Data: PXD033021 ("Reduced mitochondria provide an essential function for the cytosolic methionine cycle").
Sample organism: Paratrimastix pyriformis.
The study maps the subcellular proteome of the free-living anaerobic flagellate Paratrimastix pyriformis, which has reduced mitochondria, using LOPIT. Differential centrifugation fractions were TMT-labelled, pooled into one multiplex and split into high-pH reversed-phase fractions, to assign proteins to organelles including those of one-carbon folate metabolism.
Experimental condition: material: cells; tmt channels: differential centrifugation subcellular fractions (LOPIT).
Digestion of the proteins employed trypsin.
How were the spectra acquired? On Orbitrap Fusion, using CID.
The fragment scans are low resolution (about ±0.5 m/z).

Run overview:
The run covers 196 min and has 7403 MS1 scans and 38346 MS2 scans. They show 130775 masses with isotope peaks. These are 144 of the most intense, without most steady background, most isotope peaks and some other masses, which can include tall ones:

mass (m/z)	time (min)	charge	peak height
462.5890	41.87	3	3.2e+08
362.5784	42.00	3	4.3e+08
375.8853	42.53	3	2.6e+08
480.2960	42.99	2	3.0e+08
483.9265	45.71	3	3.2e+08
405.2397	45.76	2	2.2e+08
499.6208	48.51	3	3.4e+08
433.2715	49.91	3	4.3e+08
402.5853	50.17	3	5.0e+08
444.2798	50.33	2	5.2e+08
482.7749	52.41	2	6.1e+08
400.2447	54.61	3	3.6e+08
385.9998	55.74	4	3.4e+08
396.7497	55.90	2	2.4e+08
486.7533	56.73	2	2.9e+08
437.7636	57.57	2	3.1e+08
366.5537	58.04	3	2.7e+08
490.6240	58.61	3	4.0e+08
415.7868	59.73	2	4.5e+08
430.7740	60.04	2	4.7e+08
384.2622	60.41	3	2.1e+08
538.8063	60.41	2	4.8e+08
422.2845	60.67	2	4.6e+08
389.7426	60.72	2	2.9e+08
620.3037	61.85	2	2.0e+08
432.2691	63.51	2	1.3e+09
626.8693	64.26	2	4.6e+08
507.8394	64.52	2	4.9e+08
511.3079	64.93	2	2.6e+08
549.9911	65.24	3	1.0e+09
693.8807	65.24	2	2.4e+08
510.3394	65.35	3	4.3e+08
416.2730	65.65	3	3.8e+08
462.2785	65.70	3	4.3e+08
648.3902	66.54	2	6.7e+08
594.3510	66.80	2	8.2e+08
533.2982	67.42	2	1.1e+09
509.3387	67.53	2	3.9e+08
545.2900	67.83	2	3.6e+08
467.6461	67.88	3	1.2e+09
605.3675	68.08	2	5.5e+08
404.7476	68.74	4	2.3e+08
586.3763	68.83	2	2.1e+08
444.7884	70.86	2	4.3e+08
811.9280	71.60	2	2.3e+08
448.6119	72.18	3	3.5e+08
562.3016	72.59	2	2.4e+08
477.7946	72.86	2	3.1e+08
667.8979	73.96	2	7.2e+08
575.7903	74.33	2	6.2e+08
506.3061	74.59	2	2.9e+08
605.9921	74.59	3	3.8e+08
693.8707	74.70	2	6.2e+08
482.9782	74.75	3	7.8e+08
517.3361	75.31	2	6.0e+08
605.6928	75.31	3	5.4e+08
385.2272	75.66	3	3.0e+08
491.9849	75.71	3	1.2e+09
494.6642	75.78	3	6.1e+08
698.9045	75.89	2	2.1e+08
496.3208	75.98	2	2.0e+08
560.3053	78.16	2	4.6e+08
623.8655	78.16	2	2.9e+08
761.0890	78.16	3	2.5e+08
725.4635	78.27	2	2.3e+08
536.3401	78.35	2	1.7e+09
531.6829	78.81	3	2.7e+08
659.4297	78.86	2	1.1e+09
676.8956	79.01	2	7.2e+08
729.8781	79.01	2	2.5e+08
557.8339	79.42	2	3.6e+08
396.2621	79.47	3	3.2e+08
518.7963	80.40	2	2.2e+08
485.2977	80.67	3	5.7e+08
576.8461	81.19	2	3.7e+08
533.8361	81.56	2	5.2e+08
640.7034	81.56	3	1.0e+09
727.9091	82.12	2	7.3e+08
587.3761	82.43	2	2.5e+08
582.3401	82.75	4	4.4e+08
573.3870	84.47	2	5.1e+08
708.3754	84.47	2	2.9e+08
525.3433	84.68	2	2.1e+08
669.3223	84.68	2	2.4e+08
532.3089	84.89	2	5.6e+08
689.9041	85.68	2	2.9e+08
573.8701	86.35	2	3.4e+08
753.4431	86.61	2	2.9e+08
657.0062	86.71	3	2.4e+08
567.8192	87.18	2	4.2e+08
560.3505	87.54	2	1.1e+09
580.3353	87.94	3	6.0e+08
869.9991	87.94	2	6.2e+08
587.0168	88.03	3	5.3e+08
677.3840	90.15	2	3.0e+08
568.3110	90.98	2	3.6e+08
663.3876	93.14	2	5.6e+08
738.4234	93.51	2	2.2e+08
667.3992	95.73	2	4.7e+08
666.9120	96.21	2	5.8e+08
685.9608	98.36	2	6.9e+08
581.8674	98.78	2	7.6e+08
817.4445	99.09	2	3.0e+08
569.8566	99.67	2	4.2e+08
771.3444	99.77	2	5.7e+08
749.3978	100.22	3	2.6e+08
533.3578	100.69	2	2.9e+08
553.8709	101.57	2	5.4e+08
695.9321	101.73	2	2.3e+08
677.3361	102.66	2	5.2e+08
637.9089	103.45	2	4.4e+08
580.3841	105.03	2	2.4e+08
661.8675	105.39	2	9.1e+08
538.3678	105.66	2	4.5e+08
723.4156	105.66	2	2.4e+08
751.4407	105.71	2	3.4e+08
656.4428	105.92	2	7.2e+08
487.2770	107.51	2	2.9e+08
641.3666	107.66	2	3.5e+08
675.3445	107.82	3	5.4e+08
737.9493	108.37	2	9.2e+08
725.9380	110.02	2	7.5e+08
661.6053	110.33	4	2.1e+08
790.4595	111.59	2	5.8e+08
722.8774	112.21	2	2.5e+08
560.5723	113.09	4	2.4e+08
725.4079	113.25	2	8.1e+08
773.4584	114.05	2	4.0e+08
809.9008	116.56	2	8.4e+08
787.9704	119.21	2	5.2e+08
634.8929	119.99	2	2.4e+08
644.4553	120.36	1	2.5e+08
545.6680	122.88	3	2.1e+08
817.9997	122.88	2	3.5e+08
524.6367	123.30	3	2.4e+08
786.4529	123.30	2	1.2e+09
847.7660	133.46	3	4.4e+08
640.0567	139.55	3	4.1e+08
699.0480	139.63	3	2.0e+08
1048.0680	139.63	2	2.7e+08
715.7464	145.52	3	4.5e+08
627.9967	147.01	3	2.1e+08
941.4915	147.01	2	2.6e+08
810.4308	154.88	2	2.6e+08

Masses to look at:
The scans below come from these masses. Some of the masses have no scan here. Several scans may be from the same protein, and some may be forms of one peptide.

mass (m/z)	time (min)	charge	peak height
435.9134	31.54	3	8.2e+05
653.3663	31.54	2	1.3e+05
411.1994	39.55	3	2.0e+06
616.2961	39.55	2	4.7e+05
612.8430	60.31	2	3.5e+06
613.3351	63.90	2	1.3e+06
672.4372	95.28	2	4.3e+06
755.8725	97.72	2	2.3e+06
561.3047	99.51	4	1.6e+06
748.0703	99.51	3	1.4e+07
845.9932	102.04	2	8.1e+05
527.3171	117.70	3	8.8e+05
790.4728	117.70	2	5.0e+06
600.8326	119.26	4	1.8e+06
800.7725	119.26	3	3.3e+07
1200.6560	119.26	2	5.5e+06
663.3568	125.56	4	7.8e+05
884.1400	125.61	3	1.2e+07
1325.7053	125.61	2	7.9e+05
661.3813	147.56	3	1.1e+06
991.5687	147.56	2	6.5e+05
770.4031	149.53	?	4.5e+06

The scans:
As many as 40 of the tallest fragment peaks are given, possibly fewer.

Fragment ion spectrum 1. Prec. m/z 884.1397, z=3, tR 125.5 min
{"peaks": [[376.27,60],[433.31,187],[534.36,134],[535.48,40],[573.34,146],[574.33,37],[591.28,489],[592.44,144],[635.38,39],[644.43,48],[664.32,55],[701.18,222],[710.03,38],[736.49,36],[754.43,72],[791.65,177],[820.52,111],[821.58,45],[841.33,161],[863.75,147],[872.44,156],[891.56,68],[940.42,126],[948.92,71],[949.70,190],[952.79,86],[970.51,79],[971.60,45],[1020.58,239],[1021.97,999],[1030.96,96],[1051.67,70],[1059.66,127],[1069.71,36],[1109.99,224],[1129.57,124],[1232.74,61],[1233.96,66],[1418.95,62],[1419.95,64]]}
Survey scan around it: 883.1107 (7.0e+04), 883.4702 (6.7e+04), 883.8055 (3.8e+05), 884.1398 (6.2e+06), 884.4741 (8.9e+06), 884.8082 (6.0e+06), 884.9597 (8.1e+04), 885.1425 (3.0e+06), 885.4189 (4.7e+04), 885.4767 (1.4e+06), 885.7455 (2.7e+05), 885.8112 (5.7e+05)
Leading candidate: [TMT6plex]-SYAIGVAEPTSIYVDTYGTGK[TMT6plex]
Certainty: 0.99
Annotation:
| m/z | ion |
|---|---|
| 376.27 | y1 |
| 433.31 | y2 |
| 534.36 | y3 |
| 573.34 | y4-H2O |
| 591.28 | y4 |
| 592.44 | y4+i |
| 644.43 | b11-H2O²⁺ |
| 664.32 | b4 |
| 701.18 | b12-H2O²⁺ |
| 710.03 | b12²⁺ |
| 736.49 | y5-H2O |
| 754.43 | y5 |
| 791.65 | b13²⁺ |
| 820.52 | b6 |
| 821.58 | b6+i |
| 841.33 | b14²⁺ |
| 891.56 | b7 |
| 948.92 | b16²⁺ |
| 970.51 | y7 |
| 971.60 | y7+i |
| 1020.58 | b8 |
| 1021.97 | b17-H2O²⁺ |
| 1030.96 | b17²⁺ |
| 1051.67 | y8-H2O |
| 1069.71 | y8 |
| 1109.99 | b19²⁺ |
| 1232.74 | y9 |
| 1418.95 | b12 |
| 1419.95 | b12+i |

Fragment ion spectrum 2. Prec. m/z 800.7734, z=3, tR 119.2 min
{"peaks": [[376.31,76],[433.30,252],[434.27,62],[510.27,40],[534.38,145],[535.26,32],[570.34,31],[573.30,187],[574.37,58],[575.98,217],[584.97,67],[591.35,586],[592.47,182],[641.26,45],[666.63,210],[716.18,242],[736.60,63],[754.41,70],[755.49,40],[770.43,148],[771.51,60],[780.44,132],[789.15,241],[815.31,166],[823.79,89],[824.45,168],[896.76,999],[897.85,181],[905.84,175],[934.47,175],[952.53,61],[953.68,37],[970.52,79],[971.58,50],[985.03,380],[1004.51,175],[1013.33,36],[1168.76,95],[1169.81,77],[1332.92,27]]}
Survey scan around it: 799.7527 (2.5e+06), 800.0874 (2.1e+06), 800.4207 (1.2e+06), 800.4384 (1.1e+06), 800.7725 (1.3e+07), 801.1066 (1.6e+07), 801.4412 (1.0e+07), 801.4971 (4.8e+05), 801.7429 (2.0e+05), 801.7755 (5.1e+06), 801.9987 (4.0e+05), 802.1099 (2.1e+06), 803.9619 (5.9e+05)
Compared with scan 1, this peptide measures about 250.10 Da lighter. Shared peaks include that scan's y1, y2, y3, y4, y5 and y7. Shifted by that mass, divided by the ion's charge: scan 1's b6 to 570.34 (b4 here), b8 to 770.43 (b6 here), b12 to 1168.76 (b10 here), b12²⁺ to 584.97 (b10²⁺ here), b13²⁺ to 666.63 (b11²⁺ here).
Leading candidate: [TMT6plex]-AIGVAEPTSIYVDTYGTGK[TMT6plex]
Certainty: 0.99
Annotation:
| m/z | ion |
|---|---|
| 376.31 | y1 |
| 433.30 | y2 |
| 434.27 | y2+i |
| 534.38 | y3 |
| 570.34 | b4 |
| 573.30 | y4-H2O |
| 575.98 | b10-H2O²⁺ |
| 584.97 | b10²⁺ |
| 591.35 | y4 |
| 592.47 | y4+i |
| 666.63 | b11²⁺ |
| 716.18 | b12²⁺ |
| 754.41 | y5 |
| 755.49 | y5+i |
| 770.43 | b6 |
| 771.51 | b6+i |
| 823.79 | b14²⁺ |
| 896.76 | b15-H2O²⁺ |
| 905.84 | b15²⁺ |
| 934.47 | b16²⁺ |
| 952.53 | y7-H2O |
| 953.68 | y7-H2O+i |
| 970.52 | y7 |
| 971.58 | y7+i |
| 1004.51 | b18-H2O²⁺ or b18-NH3²⁺ |
| 1168.76 | b10 |
| 1169.81 | b10+i |

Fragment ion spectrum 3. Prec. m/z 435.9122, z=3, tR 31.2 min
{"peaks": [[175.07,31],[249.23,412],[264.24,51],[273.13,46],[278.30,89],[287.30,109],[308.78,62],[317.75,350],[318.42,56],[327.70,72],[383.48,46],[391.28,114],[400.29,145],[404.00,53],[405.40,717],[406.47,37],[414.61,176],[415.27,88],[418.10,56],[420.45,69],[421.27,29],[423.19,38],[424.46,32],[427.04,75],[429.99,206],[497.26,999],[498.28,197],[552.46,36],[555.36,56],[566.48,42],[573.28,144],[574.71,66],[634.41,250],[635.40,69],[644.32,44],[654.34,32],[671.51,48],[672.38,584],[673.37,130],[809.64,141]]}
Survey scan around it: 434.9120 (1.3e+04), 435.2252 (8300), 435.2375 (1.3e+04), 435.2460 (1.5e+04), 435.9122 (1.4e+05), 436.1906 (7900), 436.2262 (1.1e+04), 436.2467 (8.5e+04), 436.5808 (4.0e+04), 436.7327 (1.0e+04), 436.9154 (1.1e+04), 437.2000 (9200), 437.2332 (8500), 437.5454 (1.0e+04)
Leading candidate: [TMT6plex]-QNTVHPPQR
Certainty: 0.95
Annotation:
| m/z | ion |
|---|---|
| 175.07 | y1 |
| 249.23 | y4²⁺ |
| 287.30 | b3²⁺ |
| 317.75 | y5²⁺ |
| 327.70 | b4-H2O²⁺ |
| 400.29 | y3 |
| 405.40 | b5²⁺ |
| 429.99 | precursor-H2O³⁺ |
| 497.26 | y4 |
| 498.28 | y4+i |
| 555.36 | b3-H2O |
| 566.48 | b8²⁺ |
| 573.28 | b3 |
| 634.41 | y5 |
| 635.40 | y5+i |
| 672.38 | b4 |
| 673.37 | b4+i |

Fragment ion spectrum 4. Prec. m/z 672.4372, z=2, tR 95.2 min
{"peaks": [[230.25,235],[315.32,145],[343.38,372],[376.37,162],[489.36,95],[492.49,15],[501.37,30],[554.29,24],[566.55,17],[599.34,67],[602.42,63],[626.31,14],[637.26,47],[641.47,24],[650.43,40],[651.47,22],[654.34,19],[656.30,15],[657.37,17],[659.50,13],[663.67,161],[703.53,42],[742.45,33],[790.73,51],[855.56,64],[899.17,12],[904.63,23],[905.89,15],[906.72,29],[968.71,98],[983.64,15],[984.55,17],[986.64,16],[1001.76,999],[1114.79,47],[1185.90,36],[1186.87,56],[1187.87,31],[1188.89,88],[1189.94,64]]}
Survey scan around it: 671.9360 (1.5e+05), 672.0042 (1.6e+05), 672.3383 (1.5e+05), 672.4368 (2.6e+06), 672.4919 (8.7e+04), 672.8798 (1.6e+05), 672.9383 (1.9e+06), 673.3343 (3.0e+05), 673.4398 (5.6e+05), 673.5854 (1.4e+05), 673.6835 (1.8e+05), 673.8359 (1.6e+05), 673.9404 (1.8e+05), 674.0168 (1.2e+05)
Leading candidate: [TMT6plex]-LPNSTLIK[TMT6plex]
Certainty: 0.99
Annotation:
| m/z | ion |
|---|---|
| 315.32 | a1 |
| 343.38 | b1 |
| 376.37 | y1 |
| 489.36 | y2 |
| 501.37 | y7²⁺ |
| 554.29 | b3 |
| 602.42 | y3 |
| 641.47 | b4 |
| 663.67 | precursor-H2O²⁺ |
| 703.53 | y4 |
| 742.45 | b5 |
| 790.73 | y5 |
| 855.56 | b6 |
| 904.63 | y6 |
| 968.71 | b7 |
| 983.64 | y7-H2O |
| 1001.76 | y7 |

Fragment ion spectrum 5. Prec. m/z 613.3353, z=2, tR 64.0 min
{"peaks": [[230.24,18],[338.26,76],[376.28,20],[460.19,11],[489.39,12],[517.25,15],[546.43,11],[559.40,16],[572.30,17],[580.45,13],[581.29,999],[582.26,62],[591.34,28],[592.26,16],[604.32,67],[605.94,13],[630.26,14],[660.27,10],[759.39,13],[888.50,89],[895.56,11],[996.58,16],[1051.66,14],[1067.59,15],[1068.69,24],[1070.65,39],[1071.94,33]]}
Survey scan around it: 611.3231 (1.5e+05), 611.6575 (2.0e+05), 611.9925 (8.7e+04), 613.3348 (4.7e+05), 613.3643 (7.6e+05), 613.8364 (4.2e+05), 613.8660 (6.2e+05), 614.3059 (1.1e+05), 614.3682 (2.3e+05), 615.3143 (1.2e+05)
Leading candidate: [TMT6plex]-TQ[Deamidated]VTVEYR
Certainty: 0.90
Annotation:
| m/z | ion |
|---|---|
| 338.26 | y2 |
| 559.40 | b3 |
| 604.32 | precursor-H2O²⁺ |
| 888.50 | b6 |
| 1051.66 | b7 |

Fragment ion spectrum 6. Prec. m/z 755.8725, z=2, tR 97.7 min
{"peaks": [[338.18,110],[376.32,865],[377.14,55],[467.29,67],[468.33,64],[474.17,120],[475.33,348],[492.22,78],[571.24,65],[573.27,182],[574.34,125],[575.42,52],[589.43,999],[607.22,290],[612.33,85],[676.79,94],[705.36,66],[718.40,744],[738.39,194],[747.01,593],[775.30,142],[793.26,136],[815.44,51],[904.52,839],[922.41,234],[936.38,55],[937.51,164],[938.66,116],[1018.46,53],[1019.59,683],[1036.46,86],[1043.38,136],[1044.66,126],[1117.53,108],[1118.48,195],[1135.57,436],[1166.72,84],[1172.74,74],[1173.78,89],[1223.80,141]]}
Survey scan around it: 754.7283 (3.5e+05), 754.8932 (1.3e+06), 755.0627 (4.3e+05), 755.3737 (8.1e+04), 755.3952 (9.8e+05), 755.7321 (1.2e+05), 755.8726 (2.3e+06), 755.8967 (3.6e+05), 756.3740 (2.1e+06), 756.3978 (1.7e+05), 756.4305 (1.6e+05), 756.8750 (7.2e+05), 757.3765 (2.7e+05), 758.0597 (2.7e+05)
Leading candidate: TGEGFDWENVK[TMT6plex]
Certainty: 0.99
Annotation:
| m/z | ion |
|---|---|
| 376.32 | y1 |
| 377.14 | y1+i |
| 474.17 | b5-H2O |
| 475.33 | y2 |
| 492.22 | b5 |
| 589.43 | y3 |
| 607.22 | b6 |
| 612.33 | y8²⁺ |
| 676.79 | y9²⁺ |
| 705.36 | y10²⁺ |
| 718.40 | y4 |
| 747.01 | precursor-H2O²⁺ |
| 775.30 | b7-H2O |
| 793.26 | b7 |
| 904.52 | y5 |
| 922.41 | b8 |
| 1018.46 | b9-H2O |
| 1019.59 | y6 |
| 1036.46 | b9 |
| 1117.53 | b10-H2O |
| 1118.48 | b10-NH3 |
| 1135.57 | b10 |
| 1166.72 | y7 |
| 1223.80 | y8 |

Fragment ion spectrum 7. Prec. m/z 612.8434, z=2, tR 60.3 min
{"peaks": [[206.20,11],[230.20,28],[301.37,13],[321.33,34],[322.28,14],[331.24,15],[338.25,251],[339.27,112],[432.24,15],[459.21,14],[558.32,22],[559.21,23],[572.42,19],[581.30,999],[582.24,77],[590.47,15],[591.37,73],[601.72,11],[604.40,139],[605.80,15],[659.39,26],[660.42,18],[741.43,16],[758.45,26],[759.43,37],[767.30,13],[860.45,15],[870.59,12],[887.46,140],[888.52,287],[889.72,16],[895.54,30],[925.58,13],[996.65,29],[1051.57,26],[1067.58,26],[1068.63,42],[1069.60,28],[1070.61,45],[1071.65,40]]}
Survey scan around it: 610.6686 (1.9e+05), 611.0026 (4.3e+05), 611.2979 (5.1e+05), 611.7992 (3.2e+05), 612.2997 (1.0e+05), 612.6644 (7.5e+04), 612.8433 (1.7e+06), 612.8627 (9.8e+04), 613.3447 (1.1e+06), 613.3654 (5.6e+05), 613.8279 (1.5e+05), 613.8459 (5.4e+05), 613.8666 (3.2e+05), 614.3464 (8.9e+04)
Leading candidate: [TMT6plex]-TQVTVEYR
Certainty: 0.99
Annotation:
| m/z | ion |
|---|---|
| 331.24 | b1 |
| 338.25 | y2 |
| 558.32 | b3 |
| 659.39 | b4 |
| 758.45 | b5 |
| 887.46 | b6 |

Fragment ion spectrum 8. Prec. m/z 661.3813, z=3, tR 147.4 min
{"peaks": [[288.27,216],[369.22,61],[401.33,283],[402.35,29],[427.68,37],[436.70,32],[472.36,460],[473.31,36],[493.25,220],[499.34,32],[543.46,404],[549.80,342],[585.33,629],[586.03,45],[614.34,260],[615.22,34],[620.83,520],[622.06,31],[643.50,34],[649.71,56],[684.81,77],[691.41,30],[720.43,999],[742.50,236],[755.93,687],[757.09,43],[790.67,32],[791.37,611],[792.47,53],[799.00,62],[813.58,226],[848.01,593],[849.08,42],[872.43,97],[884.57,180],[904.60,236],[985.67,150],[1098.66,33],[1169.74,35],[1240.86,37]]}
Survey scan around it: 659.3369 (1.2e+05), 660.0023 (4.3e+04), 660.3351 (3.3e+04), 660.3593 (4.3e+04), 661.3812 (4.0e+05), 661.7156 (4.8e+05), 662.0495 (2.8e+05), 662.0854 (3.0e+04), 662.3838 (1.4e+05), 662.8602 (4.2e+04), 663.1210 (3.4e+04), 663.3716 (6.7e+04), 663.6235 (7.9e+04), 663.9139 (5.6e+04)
Leading candidate: [TMT6plex]-YGATSYLLAAQAAAILR
Certainty: 0.99
Annotation:
| m/z | ion |
|---|---|
| 288.27 | y2 |
| 401.33 | y3 |
| 402.35 | y3+i |
| 472.36 | y4 |
| 473.31 | y4+i |
| 493.25 | a3 or b7²⁺ |
| 499.34 | y10²⁺ |
| 543.46 | y5 |
| 549.80 | b8²⁺ |
| 585.33 | b9²⁺ |
| 614.34 | y6 |
| 615.22 | y6+i |
| 620.83 | b10²⁺ |
| 684.81 | b11²⁺ |
| 691.41 | b5-H2O |
| 720.43 | b12²⁺ |
| 742.50 | y7 |
| 755.93 | b13²⁺ |
| 791.37 | b14²⁺ |
| 813.58 | y8 |
| 848.01 | b15²⁺ |
| 872.43 | b6 |
| 884.57 | y9 |
| 904.60 | b16²⁺ |
| 985.67 | b7 |
| 1098.66 | b8 |
| 1169.74 | b9 |
| 1240.86 | b10 |

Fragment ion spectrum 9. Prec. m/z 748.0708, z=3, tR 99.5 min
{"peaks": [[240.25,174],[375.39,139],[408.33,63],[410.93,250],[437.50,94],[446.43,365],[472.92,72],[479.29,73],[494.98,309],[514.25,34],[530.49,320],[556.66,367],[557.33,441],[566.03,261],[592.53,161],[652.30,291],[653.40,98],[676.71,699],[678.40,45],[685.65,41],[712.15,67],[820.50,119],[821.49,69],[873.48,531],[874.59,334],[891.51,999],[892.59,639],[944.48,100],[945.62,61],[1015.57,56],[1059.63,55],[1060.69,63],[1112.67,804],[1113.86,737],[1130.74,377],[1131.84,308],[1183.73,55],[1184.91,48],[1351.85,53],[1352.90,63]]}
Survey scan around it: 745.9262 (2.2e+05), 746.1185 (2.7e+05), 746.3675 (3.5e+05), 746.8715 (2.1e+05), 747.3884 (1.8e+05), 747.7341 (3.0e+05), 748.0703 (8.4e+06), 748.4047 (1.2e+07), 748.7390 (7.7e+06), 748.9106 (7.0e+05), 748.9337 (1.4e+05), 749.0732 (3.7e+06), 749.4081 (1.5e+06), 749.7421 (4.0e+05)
Leading candidate: [TMT6plex]-GFFAPAAPAAPAAPVYTHTR
Certainty: 0.90
Annotation:
| m/z | ion |
|---|---|
| 375.39 | b5²⁺ |
| 410.93 | b6²⁺ |
| 437.50 | y7²⁺ |
| 446.43 | b7²⁺ |
| 472.92 | y8²⁺ |
| 494.98 | b8²⁺ |
| 514.25 | y4 |
| 530.49 | b9²⁺ |
| 566.03 | b10²⁺ |
| 592.53 | y11²⁺ |
| 652.30 | b4 |
| 653.40 | b4+i |
| 676.71 | y13²⁺ |
| 685.65 | b13²⁺ |
| 712.15 | y14²⁺ |
| 820.50 | b6 |
| 821.49 | b6+i |
| 873.48 | y7 |
| 874.59 | y7+i |
| 891.51 | b7 |
| 892.59 | b7+i |
| 944.48 | y8 |
| 945.62 | y8+i |
| 1015.57 | y9 |
| 1059.63 | b9 |
| 1112.67 | y10 |
| 1130.74 | b10 |
| 1131.84 | b10+i |
| 1183.73 | y11 |
| 1184.91 | y11+i |

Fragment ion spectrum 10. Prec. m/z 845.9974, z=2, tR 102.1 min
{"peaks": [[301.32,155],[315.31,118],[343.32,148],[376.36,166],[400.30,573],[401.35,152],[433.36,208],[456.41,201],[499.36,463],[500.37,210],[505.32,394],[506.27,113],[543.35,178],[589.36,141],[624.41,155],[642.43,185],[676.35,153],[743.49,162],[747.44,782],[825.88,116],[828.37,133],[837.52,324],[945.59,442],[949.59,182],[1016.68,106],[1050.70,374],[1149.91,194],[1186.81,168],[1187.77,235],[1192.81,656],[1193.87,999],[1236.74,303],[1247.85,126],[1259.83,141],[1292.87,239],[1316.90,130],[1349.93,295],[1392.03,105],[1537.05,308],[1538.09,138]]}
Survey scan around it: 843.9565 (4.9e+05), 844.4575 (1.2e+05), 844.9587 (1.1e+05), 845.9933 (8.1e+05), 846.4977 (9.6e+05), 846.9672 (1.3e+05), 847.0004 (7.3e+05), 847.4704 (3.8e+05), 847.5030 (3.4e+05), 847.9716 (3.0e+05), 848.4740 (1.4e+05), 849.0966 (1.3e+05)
Leading candidate: [TMT6plex]-AVVPAQYLDEK[TMT6plex]
Certainty: 0.95
Annotation:
| m/z | ion |
|---|---|
| 301.32 | b1 |
| 376.36 | y1 |
| 400.30 | b2 |
| 401.35 | b2+i |
| 499.36 | b3 |
| 500.37 | b3+i |
| 505.32 | y2 |
| 506.27 | y2+i |
| 1186.81 | b9 |
| 1192.81 | y8 |

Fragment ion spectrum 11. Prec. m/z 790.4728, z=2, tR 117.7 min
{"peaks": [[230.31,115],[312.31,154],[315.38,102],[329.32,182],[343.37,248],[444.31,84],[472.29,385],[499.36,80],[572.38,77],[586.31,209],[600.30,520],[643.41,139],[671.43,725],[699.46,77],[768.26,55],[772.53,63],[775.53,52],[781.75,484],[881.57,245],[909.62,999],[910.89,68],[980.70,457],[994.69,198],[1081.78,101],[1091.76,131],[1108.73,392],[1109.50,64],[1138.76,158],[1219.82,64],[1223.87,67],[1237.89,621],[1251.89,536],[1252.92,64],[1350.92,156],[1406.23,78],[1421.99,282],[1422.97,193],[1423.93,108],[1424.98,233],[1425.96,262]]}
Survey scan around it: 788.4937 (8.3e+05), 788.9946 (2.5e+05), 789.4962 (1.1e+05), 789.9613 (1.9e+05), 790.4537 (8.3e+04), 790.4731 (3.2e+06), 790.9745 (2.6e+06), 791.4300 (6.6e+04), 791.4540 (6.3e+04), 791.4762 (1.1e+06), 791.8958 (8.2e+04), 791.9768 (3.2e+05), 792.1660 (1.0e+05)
Leading candidate: [TMT6plex]-LEQAPLLSGLPGR
Certainty: 0.99
Annotation:
| m/z | ion |
|---|---|
| 312.31 | y3-NH3 |
| 315.38 | a1 |
| 329.32 | y3 |
| 343.37 | b1 |
| 444.31 | a2 |
| 472.29 | b2 |
| 499.36 | y5 |
| 572.38 | a3 |
| 586.31 | y6 |
| 600.30 | b3 |
| 643.41 | a4 |
| 671.43 | b4 |
| 699.46 | y7 |
| 781.75 | precursor-H2O²⁺ |
| 881.57 | b6 |
| 909.62 | y9 |
| 980.70 | y10 |
| 994.69 | b7 |
| 1081.78 | b8 |
| 1091.76 | y11-NH3 |
| 1108.73 | y11 |
| 1138.76 | b9 |
| 1219.82 | y12-H2O |
| 1223.87 | a10 |
| 1237.89 | y12 |
| 1251.89 | b10 |
| 1252.92 | b10+i |

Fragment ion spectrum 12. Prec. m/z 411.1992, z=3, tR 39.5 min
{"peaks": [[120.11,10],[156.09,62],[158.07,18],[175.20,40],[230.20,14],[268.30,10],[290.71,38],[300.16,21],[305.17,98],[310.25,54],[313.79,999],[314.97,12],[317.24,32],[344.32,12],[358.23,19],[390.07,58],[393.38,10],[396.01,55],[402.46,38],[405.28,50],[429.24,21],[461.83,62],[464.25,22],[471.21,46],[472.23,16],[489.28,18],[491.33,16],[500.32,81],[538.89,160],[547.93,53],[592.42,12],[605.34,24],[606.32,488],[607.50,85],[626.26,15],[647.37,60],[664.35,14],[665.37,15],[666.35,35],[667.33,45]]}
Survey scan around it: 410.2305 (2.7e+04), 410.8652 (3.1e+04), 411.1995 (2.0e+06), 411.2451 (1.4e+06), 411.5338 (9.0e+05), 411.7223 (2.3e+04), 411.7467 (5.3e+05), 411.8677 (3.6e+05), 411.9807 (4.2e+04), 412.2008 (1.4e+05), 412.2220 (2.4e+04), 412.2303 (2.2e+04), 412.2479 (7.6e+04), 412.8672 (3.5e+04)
Leading candidate: [TMT6plex]-NFDC[Carbamidomethyl]RPGH
Certainty: 0.95
Annotation:
| m/z | ion |
|---|---|
| 156.09 | y1 |
| 310.25 | y3 |
| 313.79 | y5²⁺ |
| 461.83 | b5²⁺ |
| 538.89 | b7²⁺ |
| 606.32 | b3 |
| 607.50 | b3+i |

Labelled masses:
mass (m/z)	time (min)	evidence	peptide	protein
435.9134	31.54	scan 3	[TMT6plex]-QNTVHPPQR	Store-operated calcium entry-associated regulatory factor (A0ABQ8UUC9)
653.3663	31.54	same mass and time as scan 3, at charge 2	[TMT6plex]-QNTVHPPQR	Store-operated calcium entry-associated regulatory factor (A0ABQ8UUC9)
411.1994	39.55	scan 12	[TMT6plex]-NFDC[Carbamidomethyl]RPGH	S-adenosylmethionine synthase (A0ABQ8UNS9)
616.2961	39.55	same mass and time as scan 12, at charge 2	[TMT6plex]-NFDC[Carbamidomethyl]RPGH	S-adenosylmethionine synthase (A0ABQ8UNS9)
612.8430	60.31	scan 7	[TMT6plex]-TQVTVEYR	S-adenosylmethionine synthase (A0ABQ8UNS9)
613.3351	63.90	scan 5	[TMT6plex]-TQ[Deamidated]VTVEYR	S-adenosylmethionine synthase (A0ABQ8UNS9)
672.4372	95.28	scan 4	[TMT6plex]-LPNSTLIK[TMT6plex]	S-adenosylmethionine synthase (A0ABQ8UNS9)
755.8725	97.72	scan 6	TGEGFDWENVK[TMT6plex]	S-adenosylmethionine synthase (A0ABQ8UNS9)
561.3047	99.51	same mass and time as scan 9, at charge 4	[TMT6plex]-GFFAPAAPAAPAAPVYTHTR	Store-operated calcium entry-associated regulatory factor (A0ABQ8UUC9)
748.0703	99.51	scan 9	[TMT6plex]-GFFAPAAPAAPAAPVYTHTR	Store-operated calcium entry-associated regulatory factor (A0ABQ8UUC9)
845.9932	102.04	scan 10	[TMT6plex]-AVVPAQYLDEK[TMT6plex]	S-adenosylmethionine synthase (A0ABQ8UNS9)
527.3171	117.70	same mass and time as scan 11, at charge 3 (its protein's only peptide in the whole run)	[TMT6plex]-LEQAPLLSGLPGR	Rhomboid family protein (A0ABQ8UV05) (rests on one peptide)
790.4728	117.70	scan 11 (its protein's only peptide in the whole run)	[TMT6plex]-LEQAPLLSGLPGR	Rhomboid family protein (A0ABQ8UV05) (rests on one peptide)
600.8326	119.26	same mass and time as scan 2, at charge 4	[TMT6plex]-AIGVAEPTSIYVDTYGTGK[TMT6plex]	S-adenosylmethionine synthase (A0ABQ8UNS9)
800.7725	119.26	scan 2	[TMT6plex]-AIGVAEPTSIYVDTYGTGK[TMT6plex]	S-adenosylmethionine synthase (A0ABQ8UNS9)
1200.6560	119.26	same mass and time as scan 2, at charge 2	[TMT6plex]-AIGVAEPTSIYVDTYGTGK[TMT6plex]	S-adenosylmethionine synthase (A0ABQ8UNS9)
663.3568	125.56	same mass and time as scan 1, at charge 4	[TMT6plex]-SYAIGVAEPTSIYVDTYGTGK[TMT6plex]	S-adenosylmethionine synthase (A0ABQ8UNS9)
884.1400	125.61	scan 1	[TMT6plex]-SYAIGVAEPTSIYVDTYGTGK[TMT6plex]	S-adenosylmethionine synthase (A0ABQ8UNS9)
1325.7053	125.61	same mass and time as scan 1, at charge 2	[TMT6plex]-SYAIGVAEPTSIYVDTYGTGK[TMT6plex]	S-adenosylmethionine synthase (A0ABQ8UNS9)
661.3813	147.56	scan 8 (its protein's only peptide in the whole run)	[TMT6plex]-YGATSYLLAAQAAAILR	Coatomer subunit epsilon (CopE) (A0ABQ8UBJ7) (rests on one peptide)
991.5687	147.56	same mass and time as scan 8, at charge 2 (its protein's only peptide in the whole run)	[TMT6plex]-YGATSYLLAAQAAAILR	Coatomer subunit epsilon (CopE) (A0ABQ8UBJ7) (rests on one peptide)
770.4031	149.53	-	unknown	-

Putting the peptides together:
- Scans 1, 2, 4, 5, 6, 7, 10 and 12: 7 peptides of S-adenosylmethionine synthase (PAPYR_3833, A0ABQ8UNS9). These scans cover residues 173-180, 222-232, 312-340, 345-352 and 376-386 of its 392 residues.
- Scans 3 and 9: 2 peptides of Store-operated calcium entry-associated regulatory factor (PAPYR_746, A0ABQ8UUC9). These scans cover residues 292-320 of its 345 residues.